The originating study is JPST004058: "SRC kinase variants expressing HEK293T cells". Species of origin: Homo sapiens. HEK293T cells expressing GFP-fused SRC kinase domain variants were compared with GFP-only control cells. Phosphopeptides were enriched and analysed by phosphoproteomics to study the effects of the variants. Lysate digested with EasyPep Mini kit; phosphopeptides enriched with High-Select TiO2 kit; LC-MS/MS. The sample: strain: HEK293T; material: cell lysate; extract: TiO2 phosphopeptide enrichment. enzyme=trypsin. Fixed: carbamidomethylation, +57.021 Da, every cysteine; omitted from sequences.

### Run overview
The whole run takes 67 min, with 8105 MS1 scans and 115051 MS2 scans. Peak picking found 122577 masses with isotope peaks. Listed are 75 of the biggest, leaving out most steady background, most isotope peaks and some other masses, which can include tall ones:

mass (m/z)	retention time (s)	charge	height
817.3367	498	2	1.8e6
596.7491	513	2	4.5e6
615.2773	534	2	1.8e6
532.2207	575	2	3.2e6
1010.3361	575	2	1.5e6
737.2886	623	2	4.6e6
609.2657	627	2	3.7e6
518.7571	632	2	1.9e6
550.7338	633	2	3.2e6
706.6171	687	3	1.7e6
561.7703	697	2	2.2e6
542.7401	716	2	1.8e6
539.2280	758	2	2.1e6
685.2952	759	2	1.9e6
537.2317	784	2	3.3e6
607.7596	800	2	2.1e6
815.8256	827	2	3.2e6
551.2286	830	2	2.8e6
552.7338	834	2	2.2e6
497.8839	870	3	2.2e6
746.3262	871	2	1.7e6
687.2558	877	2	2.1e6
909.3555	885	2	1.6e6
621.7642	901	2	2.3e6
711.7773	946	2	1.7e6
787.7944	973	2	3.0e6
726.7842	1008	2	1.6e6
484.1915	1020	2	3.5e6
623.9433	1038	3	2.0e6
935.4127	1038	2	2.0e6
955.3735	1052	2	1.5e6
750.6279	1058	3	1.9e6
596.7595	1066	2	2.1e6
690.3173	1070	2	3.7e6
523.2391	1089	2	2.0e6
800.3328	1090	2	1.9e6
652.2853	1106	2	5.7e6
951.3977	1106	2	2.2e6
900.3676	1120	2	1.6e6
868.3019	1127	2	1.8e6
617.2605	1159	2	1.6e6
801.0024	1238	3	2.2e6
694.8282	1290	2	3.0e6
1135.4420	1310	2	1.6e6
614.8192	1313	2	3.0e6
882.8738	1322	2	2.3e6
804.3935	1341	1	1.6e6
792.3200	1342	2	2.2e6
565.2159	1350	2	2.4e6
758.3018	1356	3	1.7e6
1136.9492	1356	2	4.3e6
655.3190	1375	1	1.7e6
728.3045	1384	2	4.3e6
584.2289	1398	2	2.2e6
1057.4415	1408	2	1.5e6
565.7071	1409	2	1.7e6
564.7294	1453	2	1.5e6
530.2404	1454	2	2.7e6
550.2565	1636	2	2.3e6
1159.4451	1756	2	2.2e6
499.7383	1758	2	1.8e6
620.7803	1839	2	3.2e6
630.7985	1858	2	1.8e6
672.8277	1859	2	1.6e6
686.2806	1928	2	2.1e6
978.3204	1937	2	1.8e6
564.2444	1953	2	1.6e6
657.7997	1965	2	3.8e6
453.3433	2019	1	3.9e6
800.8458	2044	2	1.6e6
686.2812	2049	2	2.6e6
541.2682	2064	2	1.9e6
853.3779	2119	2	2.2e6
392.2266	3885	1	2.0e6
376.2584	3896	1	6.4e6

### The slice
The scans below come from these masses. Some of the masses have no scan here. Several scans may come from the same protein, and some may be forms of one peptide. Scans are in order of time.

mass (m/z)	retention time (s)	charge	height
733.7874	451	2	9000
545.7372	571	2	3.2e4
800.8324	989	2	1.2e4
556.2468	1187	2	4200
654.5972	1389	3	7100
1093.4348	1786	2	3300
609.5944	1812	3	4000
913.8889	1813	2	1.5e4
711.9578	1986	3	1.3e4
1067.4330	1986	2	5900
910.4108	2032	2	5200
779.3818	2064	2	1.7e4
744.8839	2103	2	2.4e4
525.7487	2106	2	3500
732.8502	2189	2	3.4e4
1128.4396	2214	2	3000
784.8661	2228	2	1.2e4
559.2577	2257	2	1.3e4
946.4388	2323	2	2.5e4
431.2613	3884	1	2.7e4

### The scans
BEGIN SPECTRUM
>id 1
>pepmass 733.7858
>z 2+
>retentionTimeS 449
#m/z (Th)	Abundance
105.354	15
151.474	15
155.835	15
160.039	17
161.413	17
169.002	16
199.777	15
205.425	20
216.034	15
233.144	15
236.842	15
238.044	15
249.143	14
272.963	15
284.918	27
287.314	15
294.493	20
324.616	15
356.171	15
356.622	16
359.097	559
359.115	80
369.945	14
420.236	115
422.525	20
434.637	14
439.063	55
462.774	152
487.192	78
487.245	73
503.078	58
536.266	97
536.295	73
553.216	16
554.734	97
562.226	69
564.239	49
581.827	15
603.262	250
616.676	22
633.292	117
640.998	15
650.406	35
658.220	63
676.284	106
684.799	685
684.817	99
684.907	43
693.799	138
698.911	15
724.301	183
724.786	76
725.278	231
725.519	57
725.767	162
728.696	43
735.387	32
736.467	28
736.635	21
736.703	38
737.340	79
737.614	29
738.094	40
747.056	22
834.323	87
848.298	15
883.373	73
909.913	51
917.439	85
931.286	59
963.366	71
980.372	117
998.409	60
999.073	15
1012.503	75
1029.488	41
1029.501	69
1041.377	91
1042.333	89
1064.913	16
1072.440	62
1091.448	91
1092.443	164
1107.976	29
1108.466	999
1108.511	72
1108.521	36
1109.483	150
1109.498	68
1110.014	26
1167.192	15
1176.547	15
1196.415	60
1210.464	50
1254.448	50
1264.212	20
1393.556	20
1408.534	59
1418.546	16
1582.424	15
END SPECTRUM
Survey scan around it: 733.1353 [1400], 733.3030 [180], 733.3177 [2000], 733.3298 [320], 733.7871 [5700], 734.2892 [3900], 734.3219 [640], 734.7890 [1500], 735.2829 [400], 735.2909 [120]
Assignment: RGGHQNSY[Phospho]KPY[Phospho] 99%
Marked peaks: [(359.097, "y_2"), (487.192, "y_3"), (536.266, "b_5"), (554.734, "b_9 2+"), (603.262, "b_10 2+"), (633.292, "b_6-NH3"), (684.799, "prec-H3PO4 2+"), (724.786, "prec-H2O 2+"), (725.278, "prec-NH3 2+"), (737.340, "b_7"), (931.286, "y_6"), (980.372, "b_8"), (1042.333, "y_7-NH3"), (1091.448, "b_9-NH3"), (1108.466, "b_9"), (1196.415, "y_8")]

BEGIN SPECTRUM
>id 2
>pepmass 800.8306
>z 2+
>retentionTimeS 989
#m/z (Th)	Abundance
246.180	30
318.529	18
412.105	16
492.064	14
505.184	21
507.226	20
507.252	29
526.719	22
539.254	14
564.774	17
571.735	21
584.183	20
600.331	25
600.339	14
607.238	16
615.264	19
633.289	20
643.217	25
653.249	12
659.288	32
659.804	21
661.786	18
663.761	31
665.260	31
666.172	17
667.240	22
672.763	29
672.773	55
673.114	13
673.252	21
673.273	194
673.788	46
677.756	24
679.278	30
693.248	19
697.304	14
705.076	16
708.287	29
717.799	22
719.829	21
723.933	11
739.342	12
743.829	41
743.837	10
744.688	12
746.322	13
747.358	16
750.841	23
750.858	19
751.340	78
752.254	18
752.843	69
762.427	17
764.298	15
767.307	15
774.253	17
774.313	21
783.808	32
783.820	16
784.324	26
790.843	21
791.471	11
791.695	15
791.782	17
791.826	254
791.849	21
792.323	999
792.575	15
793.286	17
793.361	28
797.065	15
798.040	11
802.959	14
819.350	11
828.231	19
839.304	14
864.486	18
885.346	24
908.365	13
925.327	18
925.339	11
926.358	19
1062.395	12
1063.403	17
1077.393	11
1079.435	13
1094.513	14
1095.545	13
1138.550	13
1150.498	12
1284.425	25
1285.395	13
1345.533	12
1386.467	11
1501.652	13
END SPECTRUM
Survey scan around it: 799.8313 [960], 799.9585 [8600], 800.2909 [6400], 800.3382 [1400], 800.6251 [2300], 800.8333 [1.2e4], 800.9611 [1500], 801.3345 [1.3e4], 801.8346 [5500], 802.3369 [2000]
Assignment: QGAPGQHSGFEY[Phospho]SR 90%
Marked peaks: [(505.184, "y_3"), (507.226, "internal-PGQHS"), (539.254, "b_6"), (659.288, "b_7-NH3"), (663.761, "y_11-H2O 2+"), (672.773, "y_11 2+"), (708.287, "y_12 2+"), (746.322, "b_8-NH3"), (791.826, "prec-H2O 2+"), (925.339, "y_7"), (1062.395, "y_8")]

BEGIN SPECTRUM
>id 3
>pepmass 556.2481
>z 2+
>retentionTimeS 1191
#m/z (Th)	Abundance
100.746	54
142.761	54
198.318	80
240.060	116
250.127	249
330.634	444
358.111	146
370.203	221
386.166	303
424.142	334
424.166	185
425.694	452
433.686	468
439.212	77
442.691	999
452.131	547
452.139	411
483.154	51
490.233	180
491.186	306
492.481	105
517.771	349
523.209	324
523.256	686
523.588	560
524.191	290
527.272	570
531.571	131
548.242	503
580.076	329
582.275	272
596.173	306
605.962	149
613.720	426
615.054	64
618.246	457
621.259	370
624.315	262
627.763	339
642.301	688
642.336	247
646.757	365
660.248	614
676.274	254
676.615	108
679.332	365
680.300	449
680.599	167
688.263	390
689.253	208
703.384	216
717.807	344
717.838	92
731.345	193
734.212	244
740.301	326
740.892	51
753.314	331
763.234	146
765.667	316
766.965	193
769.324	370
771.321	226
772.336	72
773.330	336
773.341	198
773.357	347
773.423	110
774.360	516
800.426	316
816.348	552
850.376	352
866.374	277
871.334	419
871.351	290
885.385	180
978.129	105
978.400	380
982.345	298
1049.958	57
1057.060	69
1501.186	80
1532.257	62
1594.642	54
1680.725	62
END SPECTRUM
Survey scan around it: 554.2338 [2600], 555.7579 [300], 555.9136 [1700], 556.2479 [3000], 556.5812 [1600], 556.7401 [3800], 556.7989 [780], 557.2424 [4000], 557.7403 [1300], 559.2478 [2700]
Assignment: unknown

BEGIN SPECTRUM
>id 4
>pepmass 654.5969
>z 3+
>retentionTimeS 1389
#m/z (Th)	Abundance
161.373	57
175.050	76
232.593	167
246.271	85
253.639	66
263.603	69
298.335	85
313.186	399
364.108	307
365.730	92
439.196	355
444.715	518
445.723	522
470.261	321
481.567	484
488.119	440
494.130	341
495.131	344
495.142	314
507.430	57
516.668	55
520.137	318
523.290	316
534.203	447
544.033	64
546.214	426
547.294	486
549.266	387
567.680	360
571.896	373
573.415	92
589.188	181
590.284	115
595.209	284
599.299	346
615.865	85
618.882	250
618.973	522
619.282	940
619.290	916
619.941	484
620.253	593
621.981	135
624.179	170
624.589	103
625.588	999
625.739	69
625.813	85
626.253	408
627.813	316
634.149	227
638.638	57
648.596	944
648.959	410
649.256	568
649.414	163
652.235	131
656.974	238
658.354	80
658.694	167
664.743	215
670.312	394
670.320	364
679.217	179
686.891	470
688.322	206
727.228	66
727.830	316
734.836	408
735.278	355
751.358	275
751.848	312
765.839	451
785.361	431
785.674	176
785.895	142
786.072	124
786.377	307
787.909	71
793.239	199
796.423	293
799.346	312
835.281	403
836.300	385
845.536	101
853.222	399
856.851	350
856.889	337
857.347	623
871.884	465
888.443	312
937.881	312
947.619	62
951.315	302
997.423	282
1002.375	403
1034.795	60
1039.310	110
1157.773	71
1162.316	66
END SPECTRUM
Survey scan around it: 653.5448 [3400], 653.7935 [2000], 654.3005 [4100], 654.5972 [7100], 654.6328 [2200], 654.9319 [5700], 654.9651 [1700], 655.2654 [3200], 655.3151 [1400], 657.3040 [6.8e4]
Assignment: SYY[Phospho]ENAEHHDAGFSVR 45% or SY[Phospho]YENAEHHDAGFSVR 40%
The doubt is over which residue is modified.
Marked peaks under the best match: [(444.715, "y_8 2+"), (494.130, "b_3"), (547.294, "y_5-H2O"), (625.588, "y_15 3+"), (648.596, "prec-H2O 3+"), (670.312, "y_12 2+"), (734.836, "y_13 2+"), (836.300, "b_14-NH3 2+"), (888.443, "y_8"), (937.881, "y_15 2+")]

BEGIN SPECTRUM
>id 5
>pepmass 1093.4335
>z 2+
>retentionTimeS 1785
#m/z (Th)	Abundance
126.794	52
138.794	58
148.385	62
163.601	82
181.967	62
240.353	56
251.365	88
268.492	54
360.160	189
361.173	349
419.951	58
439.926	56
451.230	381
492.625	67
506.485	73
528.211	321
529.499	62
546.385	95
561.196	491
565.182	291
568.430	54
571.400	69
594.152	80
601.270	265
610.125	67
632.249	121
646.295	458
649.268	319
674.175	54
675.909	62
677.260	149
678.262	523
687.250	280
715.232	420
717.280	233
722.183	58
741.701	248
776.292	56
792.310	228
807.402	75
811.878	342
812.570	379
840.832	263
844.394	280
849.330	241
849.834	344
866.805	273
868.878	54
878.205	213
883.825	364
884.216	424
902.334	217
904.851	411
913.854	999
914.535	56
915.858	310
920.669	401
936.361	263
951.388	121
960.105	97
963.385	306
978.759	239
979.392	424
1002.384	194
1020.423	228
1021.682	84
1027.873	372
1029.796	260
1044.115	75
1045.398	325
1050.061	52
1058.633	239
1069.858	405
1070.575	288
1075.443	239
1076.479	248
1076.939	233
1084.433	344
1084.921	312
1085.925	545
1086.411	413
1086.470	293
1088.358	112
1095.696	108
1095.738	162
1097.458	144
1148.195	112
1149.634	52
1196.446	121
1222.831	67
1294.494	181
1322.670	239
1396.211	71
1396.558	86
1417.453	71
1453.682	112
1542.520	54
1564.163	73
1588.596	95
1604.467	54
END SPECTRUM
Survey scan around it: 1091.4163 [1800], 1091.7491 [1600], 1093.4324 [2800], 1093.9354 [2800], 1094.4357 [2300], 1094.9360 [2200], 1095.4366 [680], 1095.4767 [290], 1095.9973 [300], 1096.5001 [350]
Assignment: EMVEGMGGTQSEQY[Phospho]QEFR 70% or EMVEGMGGTQS[Phospho]EQYQEFR 10%
The doubt is over which residue is modified.
Marked peaks under the best match: [(360.160, "b_3"), (451.230, "y_3"), (528.211, "b_5-H2O"), (649.268, "a_6"), (677.260, "b_6"), (840.832, "y_14-NH3 2+"), (849.330, "y_14 2+"), (849.834, "y_14 2+ M+1"), (904.851, "y_15-H2O 2+"), (913.854, "y_15 2+"), (963.385, "y_16 2+"), (1002.384, "b_10-H2O"), (1020.423, "b_10"), (1084.433, "prec-H2O 2+"), (1084.921, "prec-NH3 2+"), (1294.494, "y_9")]

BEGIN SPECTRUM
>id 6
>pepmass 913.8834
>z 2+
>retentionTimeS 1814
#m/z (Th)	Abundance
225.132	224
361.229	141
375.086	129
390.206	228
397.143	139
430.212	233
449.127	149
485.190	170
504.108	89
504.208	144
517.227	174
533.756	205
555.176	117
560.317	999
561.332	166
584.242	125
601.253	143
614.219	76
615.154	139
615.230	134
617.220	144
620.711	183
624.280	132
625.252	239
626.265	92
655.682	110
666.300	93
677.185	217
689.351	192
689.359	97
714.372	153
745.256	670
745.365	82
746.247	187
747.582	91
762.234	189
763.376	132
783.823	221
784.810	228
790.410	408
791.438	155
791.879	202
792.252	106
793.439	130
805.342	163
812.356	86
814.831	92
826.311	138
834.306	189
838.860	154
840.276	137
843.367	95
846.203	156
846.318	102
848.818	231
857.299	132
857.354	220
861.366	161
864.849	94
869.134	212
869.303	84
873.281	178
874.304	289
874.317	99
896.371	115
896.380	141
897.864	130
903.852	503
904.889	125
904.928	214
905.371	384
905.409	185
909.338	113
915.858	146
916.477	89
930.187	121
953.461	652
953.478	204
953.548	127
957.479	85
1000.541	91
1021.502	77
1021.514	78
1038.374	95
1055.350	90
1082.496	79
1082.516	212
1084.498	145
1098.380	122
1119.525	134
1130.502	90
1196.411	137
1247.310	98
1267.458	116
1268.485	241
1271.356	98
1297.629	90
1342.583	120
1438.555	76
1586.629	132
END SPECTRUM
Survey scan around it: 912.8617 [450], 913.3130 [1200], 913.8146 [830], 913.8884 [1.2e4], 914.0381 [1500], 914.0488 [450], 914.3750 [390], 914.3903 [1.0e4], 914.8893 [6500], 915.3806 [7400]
Assignment: IQY[Phospho]EMEYTEGISQR 99%
Marked peaks: [(390.206, "y_3"), (560.317, "y_5"), (614.219, "b_4"), (689.359, "y_6"), (745.256, "b_5"), (784.810, "y_12-NH3 2+"), (790.410, "y_7"), (848.818, "y_13-NH3 2+"), (857.354, "y_13 2+"), (874.304, "b_6"), (904.889, "prec-H2O 2+"), (905.371, "prec-NH3 2+"), (953.461, "y_8"), (1082.516, "y_9"), (1267.458, "b_9"), (1342.583, "y_11")]

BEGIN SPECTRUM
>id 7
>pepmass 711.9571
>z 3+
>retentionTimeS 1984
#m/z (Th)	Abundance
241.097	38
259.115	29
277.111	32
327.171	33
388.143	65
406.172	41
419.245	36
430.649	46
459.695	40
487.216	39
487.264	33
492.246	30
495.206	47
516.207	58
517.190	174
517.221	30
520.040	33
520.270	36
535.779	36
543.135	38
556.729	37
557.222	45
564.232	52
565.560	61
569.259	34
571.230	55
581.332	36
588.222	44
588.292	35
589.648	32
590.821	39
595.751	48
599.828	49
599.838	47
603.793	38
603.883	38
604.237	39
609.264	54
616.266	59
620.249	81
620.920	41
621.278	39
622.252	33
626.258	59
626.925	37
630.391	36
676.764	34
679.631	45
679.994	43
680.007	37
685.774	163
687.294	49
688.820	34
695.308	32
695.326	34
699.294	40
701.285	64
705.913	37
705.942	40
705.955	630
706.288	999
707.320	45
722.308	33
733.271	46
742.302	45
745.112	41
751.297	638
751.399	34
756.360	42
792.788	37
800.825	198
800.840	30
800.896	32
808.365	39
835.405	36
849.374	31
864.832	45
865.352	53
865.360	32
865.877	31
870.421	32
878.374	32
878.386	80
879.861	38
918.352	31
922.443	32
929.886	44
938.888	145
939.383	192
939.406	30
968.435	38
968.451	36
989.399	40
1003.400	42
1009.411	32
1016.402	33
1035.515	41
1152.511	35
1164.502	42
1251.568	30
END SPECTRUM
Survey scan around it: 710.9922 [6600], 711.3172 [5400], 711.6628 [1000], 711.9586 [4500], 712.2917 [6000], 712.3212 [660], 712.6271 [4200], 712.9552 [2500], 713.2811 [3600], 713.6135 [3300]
Assignment: QEFEVMEDHAGTY[Phospho]GLGDR 90%
Marked peaks: [(388.143, "b_3-NH3"), (459.695, "y_8 2+"), (495.206, "y_9 2+"), (516.207, "b_4-H2O"), (517.190, "b_4-NH3"), (564.232, "b_9-H2O 2+"), (616.266, "b_5-NH3"), (626.258, "y_16 3+"), (676.764, "y_12-H2O 2+"), (685.774, "y_12 2+"), (705.955, "prec-H2O 3+"), (706.288, "prec-NH3 3+"), (742.302, "y_6-H2O"), (751.297, "y_13 2+"), (800.825, "y_14 2+"), (865.352, "y_15 2+"), (929.886, "y_16-H2O 2+"), (938.888, "y_16 2+"), (939.383, "y_16 2+ M+1"), (989.399, "y_9"), (1003.400, "y_17 2+")]

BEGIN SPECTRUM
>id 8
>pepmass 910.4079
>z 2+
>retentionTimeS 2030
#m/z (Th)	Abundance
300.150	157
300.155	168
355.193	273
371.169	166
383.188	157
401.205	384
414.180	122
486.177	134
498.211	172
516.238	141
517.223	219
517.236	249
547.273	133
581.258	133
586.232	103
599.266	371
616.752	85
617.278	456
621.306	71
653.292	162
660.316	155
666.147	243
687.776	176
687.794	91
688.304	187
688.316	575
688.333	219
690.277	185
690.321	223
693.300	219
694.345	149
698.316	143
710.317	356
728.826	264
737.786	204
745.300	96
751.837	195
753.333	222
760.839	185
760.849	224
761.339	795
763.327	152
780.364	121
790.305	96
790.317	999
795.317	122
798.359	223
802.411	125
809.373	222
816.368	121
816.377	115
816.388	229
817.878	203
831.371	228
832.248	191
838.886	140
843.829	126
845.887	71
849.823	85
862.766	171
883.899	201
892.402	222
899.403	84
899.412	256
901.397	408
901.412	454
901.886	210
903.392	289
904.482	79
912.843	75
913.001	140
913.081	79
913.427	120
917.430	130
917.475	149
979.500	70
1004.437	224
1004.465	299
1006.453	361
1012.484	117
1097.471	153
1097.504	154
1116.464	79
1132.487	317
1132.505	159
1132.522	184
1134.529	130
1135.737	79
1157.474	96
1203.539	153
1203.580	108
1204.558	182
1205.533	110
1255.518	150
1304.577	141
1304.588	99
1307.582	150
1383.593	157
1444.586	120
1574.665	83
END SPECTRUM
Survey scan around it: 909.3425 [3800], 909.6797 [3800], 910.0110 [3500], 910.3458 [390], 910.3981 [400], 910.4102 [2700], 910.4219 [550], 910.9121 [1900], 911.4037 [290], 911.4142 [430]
Assignment: EGITDTAQTIY[Phospho]ETAAR 95% or EGITDTAQTIYET[Phospho]AAR 5%
The doubt is over which residue is modified.
Marked peaks under the best match: [(300.155, "b_3"), (383.188, "b_4-H2O"), (401.205, "b_4"), (498.211, "b_5-H2O"), (516.238, "b_5"), (547.273, "y_5"), (586.232, "internal-QTIY[Phospho]"), (599.266, "b_6-H2O"), (617.278, "b_6"), (660.316, "a_7"), (688.316, "b_7"), (710.317, "y_12 2+"), (751.837, "y_13-H2O 2+"), (760.839, "y_13 2+"), (790.317, "y_6"), (798.359, "b_8-H2O"), (816.377, "b_8"), (845.887, "y_15 2+"), (899.412, "b_9-H2O"), (901.397, "prec-H2O 2+"), (901.886, "prec-NH3 2+"), (903.392, "y_7"), (917.430, "b_9"), (1004.437, "y_8"), (1012.484, "b_10-H2O"), (1132.505, "y_9"), (1203.539, "y_10"), (1255.518, "b_11-H2O"), (1304.588, "y_11"), (1574.665, "b_14")]

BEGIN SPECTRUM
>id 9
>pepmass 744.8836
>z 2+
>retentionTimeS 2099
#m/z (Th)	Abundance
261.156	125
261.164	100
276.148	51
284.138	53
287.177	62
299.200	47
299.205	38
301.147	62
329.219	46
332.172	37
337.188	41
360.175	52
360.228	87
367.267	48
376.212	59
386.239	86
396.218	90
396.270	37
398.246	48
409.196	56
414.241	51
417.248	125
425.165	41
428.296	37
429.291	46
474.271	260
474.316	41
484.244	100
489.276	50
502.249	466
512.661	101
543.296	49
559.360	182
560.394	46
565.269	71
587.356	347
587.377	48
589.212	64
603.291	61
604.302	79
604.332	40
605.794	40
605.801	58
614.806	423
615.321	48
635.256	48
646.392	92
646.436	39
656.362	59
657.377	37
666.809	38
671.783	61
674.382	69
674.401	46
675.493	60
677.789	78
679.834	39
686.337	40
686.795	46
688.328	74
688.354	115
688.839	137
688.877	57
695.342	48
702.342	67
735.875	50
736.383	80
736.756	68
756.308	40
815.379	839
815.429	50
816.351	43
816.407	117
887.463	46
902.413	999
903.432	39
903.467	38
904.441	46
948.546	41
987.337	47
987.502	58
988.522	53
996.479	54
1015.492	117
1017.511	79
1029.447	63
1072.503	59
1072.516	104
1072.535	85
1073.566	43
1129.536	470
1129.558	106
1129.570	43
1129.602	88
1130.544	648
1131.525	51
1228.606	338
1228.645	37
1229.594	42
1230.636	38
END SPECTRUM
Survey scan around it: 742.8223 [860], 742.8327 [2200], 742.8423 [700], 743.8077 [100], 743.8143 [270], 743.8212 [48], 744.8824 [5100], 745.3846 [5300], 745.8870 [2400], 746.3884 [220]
Assignment: IFVGGLSPDTPEEK 99%
Marked peaks: [(261.164, "b_2"), (360.228, "b_3"), (417.248, "b_4"), (474.271, "b_5"), (484.244, "y_4-H2O"), (502.249, "y_4"), (559.360, "a_6"), (565.269, "y_11 2+"), (587.356, "b_6"), (603.291, "y_5"), (605.801, "y_12-H2O 2+"), (614.806, "y_12 2+"), (646.392, "a_7"), (674.382, "b_7"), (679.834, "y_13-NH3 2+"), (735.875, "prec-H2O 2+"), (815.379, "y_7"), (902.413, "y_8"), (987.502, "b_10"), (1015.492, "y_9"), (1072.516, "y_10"), (1129.536, "y_11"), (1228.606, "y_12")]

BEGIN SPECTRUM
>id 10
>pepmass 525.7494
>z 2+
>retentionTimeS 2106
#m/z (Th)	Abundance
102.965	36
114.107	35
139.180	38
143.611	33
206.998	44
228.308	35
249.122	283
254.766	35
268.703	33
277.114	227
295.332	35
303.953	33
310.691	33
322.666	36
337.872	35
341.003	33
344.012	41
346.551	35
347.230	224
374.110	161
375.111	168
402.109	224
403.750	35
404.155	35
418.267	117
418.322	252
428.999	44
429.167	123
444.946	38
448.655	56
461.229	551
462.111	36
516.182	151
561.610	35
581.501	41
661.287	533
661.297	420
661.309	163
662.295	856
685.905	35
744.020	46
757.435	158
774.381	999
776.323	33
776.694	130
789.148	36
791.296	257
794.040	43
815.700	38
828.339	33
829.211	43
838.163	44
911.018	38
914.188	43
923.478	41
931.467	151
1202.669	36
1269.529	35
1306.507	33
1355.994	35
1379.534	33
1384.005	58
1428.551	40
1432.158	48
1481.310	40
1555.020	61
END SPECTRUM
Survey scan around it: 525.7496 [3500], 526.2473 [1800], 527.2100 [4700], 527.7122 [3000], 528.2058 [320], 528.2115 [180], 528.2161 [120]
Assignment: EFIY[Phospho]ASLK 99%
Marked peaks: [(249.122, "a_2"), (347.230, "y_3"), (402.109, "internal-Y[Phospho]AS"), (418.267, "y_4"), (461.229, "y_7 2+"), (661.297, "y_5"), (774.381, "y_6"), (791.296, "b_6")]

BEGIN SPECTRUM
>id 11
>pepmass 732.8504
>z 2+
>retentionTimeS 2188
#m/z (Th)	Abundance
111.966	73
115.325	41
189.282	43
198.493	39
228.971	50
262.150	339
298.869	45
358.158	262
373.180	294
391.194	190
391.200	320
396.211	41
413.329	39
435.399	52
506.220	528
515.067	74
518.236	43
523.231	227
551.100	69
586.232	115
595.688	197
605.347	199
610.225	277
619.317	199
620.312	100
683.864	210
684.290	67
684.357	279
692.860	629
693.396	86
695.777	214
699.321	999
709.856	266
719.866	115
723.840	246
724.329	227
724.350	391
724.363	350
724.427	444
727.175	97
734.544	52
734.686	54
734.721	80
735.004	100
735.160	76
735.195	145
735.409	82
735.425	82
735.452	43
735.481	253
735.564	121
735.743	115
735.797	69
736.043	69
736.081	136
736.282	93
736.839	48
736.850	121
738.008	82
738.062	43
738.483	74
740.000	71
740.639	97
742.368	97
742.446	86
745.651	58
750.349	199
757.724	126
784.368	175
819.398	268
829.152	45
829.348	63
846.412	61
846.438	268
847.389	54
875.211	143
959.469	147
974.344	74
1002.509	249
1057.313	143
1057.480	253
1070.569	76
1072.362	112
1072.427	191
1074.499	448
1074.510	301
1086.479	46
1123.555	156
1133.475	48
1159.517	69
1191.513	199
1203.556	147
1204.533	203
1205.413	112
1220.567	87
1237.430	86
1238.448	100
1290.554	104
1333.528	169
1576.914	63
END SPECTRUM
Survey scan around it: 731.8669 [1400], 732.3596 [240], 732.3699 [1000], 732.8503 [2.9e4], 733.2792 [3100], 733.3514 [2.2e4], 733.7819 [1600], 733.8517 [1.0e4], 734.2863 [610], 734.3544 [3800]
Assignment: RVY[Phospho]SLFLDESR 99%
Marked peaks: [(262.150, "y_2"), (358.158, "internal-LDE"), (373.180, "y_3-H2O"), (391.194, "y_3"), (506.220, "y_4"), (586.232, "b_4"), (683.864, "prec-H3PO4 2+"), (699.321, "b_5"), (723.840, "prec-H2O 2+"), (724.329, "prec-NH3 2+"), (829.348, "b_6-NH3"), (959.469, "b_7"), (1057.480, "b_8-NH3"), (1074.499, "b_8"), (1191.513, "y_9-H2O"), (1203.556, "b_9"), (1290.554, "b_10")]

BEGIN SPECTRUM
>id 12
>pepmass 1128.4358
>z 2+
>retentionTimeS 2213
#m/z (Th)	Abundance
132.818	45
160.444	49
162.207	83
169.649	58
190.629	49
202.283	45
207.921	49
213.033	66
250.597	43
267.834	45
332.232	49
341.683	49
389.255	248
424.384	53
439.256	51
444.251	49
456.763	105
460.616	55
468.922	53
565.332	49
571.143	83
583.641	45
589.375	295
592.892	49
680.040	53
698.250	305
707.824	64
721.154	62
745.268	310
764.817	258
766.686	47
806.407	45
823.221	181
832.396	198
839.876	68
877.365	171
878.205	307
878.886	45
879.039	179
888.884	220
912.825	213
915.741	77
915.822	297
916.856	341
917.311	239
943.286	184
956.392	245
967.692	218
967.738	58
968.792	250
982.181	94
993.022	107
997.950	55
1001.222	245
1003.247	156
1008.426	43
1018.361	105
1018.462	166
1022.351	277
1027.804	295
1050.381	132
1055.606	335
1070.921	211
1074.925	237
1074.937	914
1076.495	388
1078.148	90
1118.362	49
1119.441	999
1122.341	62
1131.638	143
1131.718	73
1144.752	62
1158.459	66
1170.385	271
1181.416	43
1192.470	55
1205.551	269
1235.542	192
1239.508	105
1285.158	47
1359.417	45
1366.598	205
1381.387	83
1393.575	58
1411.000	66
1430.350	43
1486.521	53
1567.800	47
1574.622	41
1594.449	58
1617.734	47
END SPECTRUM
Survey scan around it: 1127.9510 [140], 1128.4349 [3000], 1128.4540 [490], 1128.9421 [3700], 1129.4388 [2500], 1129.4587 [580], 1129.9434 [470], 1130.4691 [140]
Assignment: CEEEDVEMSEDAY[Phospho]TVLTR 90%
Marked peaks: [(389.255, "y_3"), (589.375, "y_5"), (832.396, "y_6"), (1018.462, "y_8"), (1022.351, "b_8"), (1119.441, "prec-H2O 2+")]

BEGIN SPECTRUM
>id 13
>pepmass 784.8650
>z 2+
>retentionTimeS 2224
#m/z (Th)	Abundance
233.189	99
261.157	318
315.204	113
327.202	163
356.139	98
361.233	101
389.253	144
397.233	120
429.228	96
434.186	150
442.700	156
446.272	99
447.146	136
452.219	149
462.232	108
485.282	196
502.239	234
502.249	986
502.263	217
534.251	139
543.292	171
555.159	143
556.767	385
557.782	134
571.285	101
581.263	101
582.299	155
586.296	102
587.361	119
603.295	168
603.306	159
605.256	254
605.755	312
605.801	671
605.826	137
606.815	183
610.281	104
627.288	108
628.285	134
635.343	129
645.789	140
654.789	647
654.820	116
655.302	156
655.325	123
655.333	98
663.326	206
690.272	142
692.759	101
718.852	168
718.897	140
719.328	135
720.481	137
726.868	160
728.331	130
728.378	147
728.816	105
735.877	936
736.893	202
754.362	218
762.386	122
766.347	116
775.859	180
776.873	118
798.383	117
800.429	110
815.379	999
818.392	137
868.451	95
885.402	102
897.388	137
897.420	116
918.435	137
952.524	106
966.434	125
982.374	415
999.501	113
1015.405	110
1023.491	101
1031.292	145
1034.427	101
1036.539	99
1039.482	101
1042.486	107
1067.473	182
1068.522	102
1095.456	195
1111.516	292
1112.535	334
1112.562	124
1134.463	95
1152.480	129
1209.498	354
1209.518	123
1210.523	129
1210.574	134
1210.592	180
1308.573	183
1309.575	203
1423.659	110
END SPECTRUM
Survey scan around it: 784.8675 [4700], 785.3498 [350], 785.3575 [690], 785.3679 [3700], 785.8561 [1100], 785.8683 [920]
Relative to scan 9, this peptide measures about 79.96 Da heavier. Recurring here: that scan's b_2, b_6, y_4, y_5 and y_7. Moved by the same mass: that scan's b_7 to 754.362, b_10 to 1067.473, y_8 to 982.374, y_9 to 1095.456, y_10 to 1152.480.
Assignment: IFVGGLS[Phospho]PDTPEEK 99%
Marked peaks: [(261.157, "b_2"), (327.202, "internal-VGGL"), (442.700, "y_8-H3PO4 2+"), (502.249, "y_4"), (587.361, "b_6"), (603.295, "y_5"), (605.256, "y_11 2+"), (605.755, "y_11 2+ M+1"), (605.801, "y_12-H3PO4 2+"), (645.789, "y_12-H2O 2+"), (654.789, "y_12 2+"), (719.328, "y_13-H2O 2+"), (728.331, "y_13 2+"), (735.877, "prec-H3PO4 2+"), (754.362, "b_7"), (775.859, "prec-H2O 2+"), (815.379, "y_7"), (868.451, "b_9-H3PO4"), (966.434, "b_9"), (982.374, "y_8"), (1039.482, "a_10"), (1067.473, "b_10"), (1095.456, "y_9"), (1111.516, "y_11-H3PO4"), (1134.463, "y_10-H2O"), (1152.480, "y_10"), (1209.498, "y_11"), (1210.592, "y_12-H3PO4"), (1308.573, "y_12"), (1309.575, "y_12 M+1")]

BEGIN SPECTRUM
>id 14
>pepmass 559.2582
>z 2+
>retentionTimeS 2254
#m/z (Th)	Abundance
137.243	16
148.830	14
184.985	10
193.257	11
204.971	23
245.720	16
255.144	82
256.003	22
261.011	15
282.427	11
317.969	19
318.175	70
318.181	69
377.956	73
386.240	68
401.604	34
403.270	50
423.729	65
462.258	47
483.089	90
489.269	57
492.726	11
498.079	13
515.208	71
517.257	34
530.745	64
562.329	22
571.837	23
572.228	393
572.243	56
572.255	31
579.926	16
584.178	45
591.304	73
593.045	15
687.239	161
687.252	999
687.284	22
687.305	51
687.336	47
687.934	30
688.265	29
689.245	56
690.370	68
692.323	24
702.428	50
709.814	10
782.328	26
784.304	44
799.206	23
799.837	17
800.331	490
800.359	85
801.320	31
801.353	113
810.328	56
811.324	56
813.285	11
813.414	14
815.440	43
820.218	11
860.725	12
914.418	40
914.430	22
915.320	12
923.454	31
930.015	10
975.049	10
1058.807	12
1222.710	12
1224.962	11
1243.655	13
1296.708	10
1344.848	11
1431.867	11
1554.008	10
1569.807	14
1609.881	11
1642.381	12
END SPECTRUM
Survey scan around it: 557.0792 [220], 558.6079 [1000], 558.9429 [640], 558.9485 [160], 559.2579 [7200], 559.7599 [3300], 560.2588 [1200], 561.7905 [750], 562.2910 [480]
Assignment: GFLIDGY[Phospho]PR 99%
Marked peaks: [(255.144, "y_2-NH3"), (318.181, "b_3"), (489.269, "internal-FLID"), (515.208, "y_3"), (530.745, "y_8 2+"), (572.228, "y_4"), (687.252, "y_5"), (782.328, "y_6-H2O"), (800.331, "y_6")]

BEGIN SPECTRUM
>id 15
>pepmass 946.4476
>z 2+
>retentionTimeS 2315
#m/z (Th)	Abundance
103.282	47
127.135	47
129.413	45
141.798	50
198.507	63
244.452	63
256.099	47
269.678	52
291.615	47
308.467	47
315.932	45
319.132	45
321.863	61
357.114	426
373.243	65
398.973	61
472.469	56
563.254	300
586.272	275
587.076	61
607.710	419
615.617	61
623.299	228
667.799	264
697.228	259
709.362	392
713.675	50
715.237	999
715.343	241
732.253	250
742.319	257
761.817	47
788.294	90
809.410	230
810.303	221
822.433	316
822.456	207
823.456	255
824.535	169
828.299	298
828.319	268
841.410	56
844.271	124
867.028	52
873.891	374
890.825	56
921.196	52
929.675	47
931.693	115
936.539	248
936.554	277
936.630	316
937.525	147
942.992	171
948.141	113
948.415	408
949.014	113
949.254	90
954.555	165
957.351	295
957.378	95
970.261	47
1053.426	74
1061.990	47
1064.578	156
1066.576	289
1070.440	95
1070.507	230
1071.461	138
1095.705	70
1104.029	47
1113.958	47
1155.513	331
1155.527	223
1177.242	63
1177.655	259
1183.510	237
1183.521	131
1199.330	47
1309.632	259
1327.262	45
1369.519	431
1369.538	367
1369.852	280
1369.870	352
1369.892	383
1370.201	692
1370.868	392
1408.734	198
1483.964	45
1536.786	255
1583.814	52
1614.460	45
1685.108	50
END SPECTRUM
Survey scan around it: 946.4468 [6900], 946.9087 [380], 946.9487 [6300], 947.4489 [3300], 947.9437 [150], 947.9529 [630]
Assignment: IY[Phospho]GADDIELLPEAQHK 90%
Marked peaks: [(357.114, "b_2"), (563.254, "internal-PEAQH"), (697.228, "b_6-H2O"), (709.362, "y_6"), (715.237, "b_6"), (810.303, "b_7-H2O"), (822.456, "y_7"), (828.319, "b_7"), (957.351, "b_8"), (1064.578, "y_9"), (1070.440, "b_9"), (1155.527, "a_10"), (1177.655, "y_10"), (1183.521, "b_10")]

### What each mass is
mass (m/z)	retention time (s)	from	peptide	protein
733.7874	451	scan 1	RGGHQNSY[Phospho]KPY[Phospho]	HNRNPD
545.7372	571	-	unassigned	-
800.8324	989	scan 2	QGAPGQHSGFEY[Phospho]SR	CTH
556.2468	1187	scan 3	unassigned	-
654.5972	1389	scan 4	SYY[Phospho]ENAEHHDAGFSVR (site uncertain)	PLEKHG3
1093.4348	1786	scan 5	EMVEGMGGTQSEQY[Phospho]QEFR (site uncertain)	PIK3C3
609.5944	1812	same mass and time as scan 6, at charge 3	IQY[Phospho]EMEYTEGISQR	MFF (or a close relative)
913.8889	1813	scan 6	IQY[Phospho]EMEYTEGISQR	MFF (or a close relative)
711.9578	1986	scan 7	QEFEVMEDHAGTY[Phospho]GLGDR	MAPT
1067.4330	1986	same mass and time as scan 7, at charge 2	QEFEVMEDHAGTY[Phospho]GLGDR	MAPT
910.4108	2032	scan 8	EGITDTAQTIY[Phospho]ETAAR (site uncertain)	ATG2B
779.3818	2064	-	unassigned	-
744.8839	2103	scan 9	IFVGGLSPDTPEEK	HNRNPD
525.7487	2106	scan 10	EFIY[Phospho]ASLK	EXOC6
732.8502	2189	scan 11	RVY[Phospho]SLFLDESR	RUVBL2
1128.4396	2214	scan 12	CEEEDVEMSEDAY[Phospho]TVLTR	RUVBL2
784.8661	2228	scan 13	IFVGGLS[Phospho]PDTPEEK	HNRNPD
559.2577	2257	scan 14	GFLIDGY[Phospho]PR	AK1 (or a close relative)
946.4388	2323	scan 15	IY[Phospho]GADDIELLPEAQHK	MTHFD1
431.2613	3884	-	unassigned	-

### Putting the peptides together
- Scans 1, 9 and 13: 2 peptides of Heterogeneous nuclear ribonucleoprotein D0 (HNRNPD, Q14103). These scans cover residues 184-197 and 345-355 of its 355 residues.
- Scans 11 and 12: 2 peptides of RuvB-like 2 (RUVBL2, Q9Y230). These scans cover residues 375-392 and 428-438 of its 463 residues.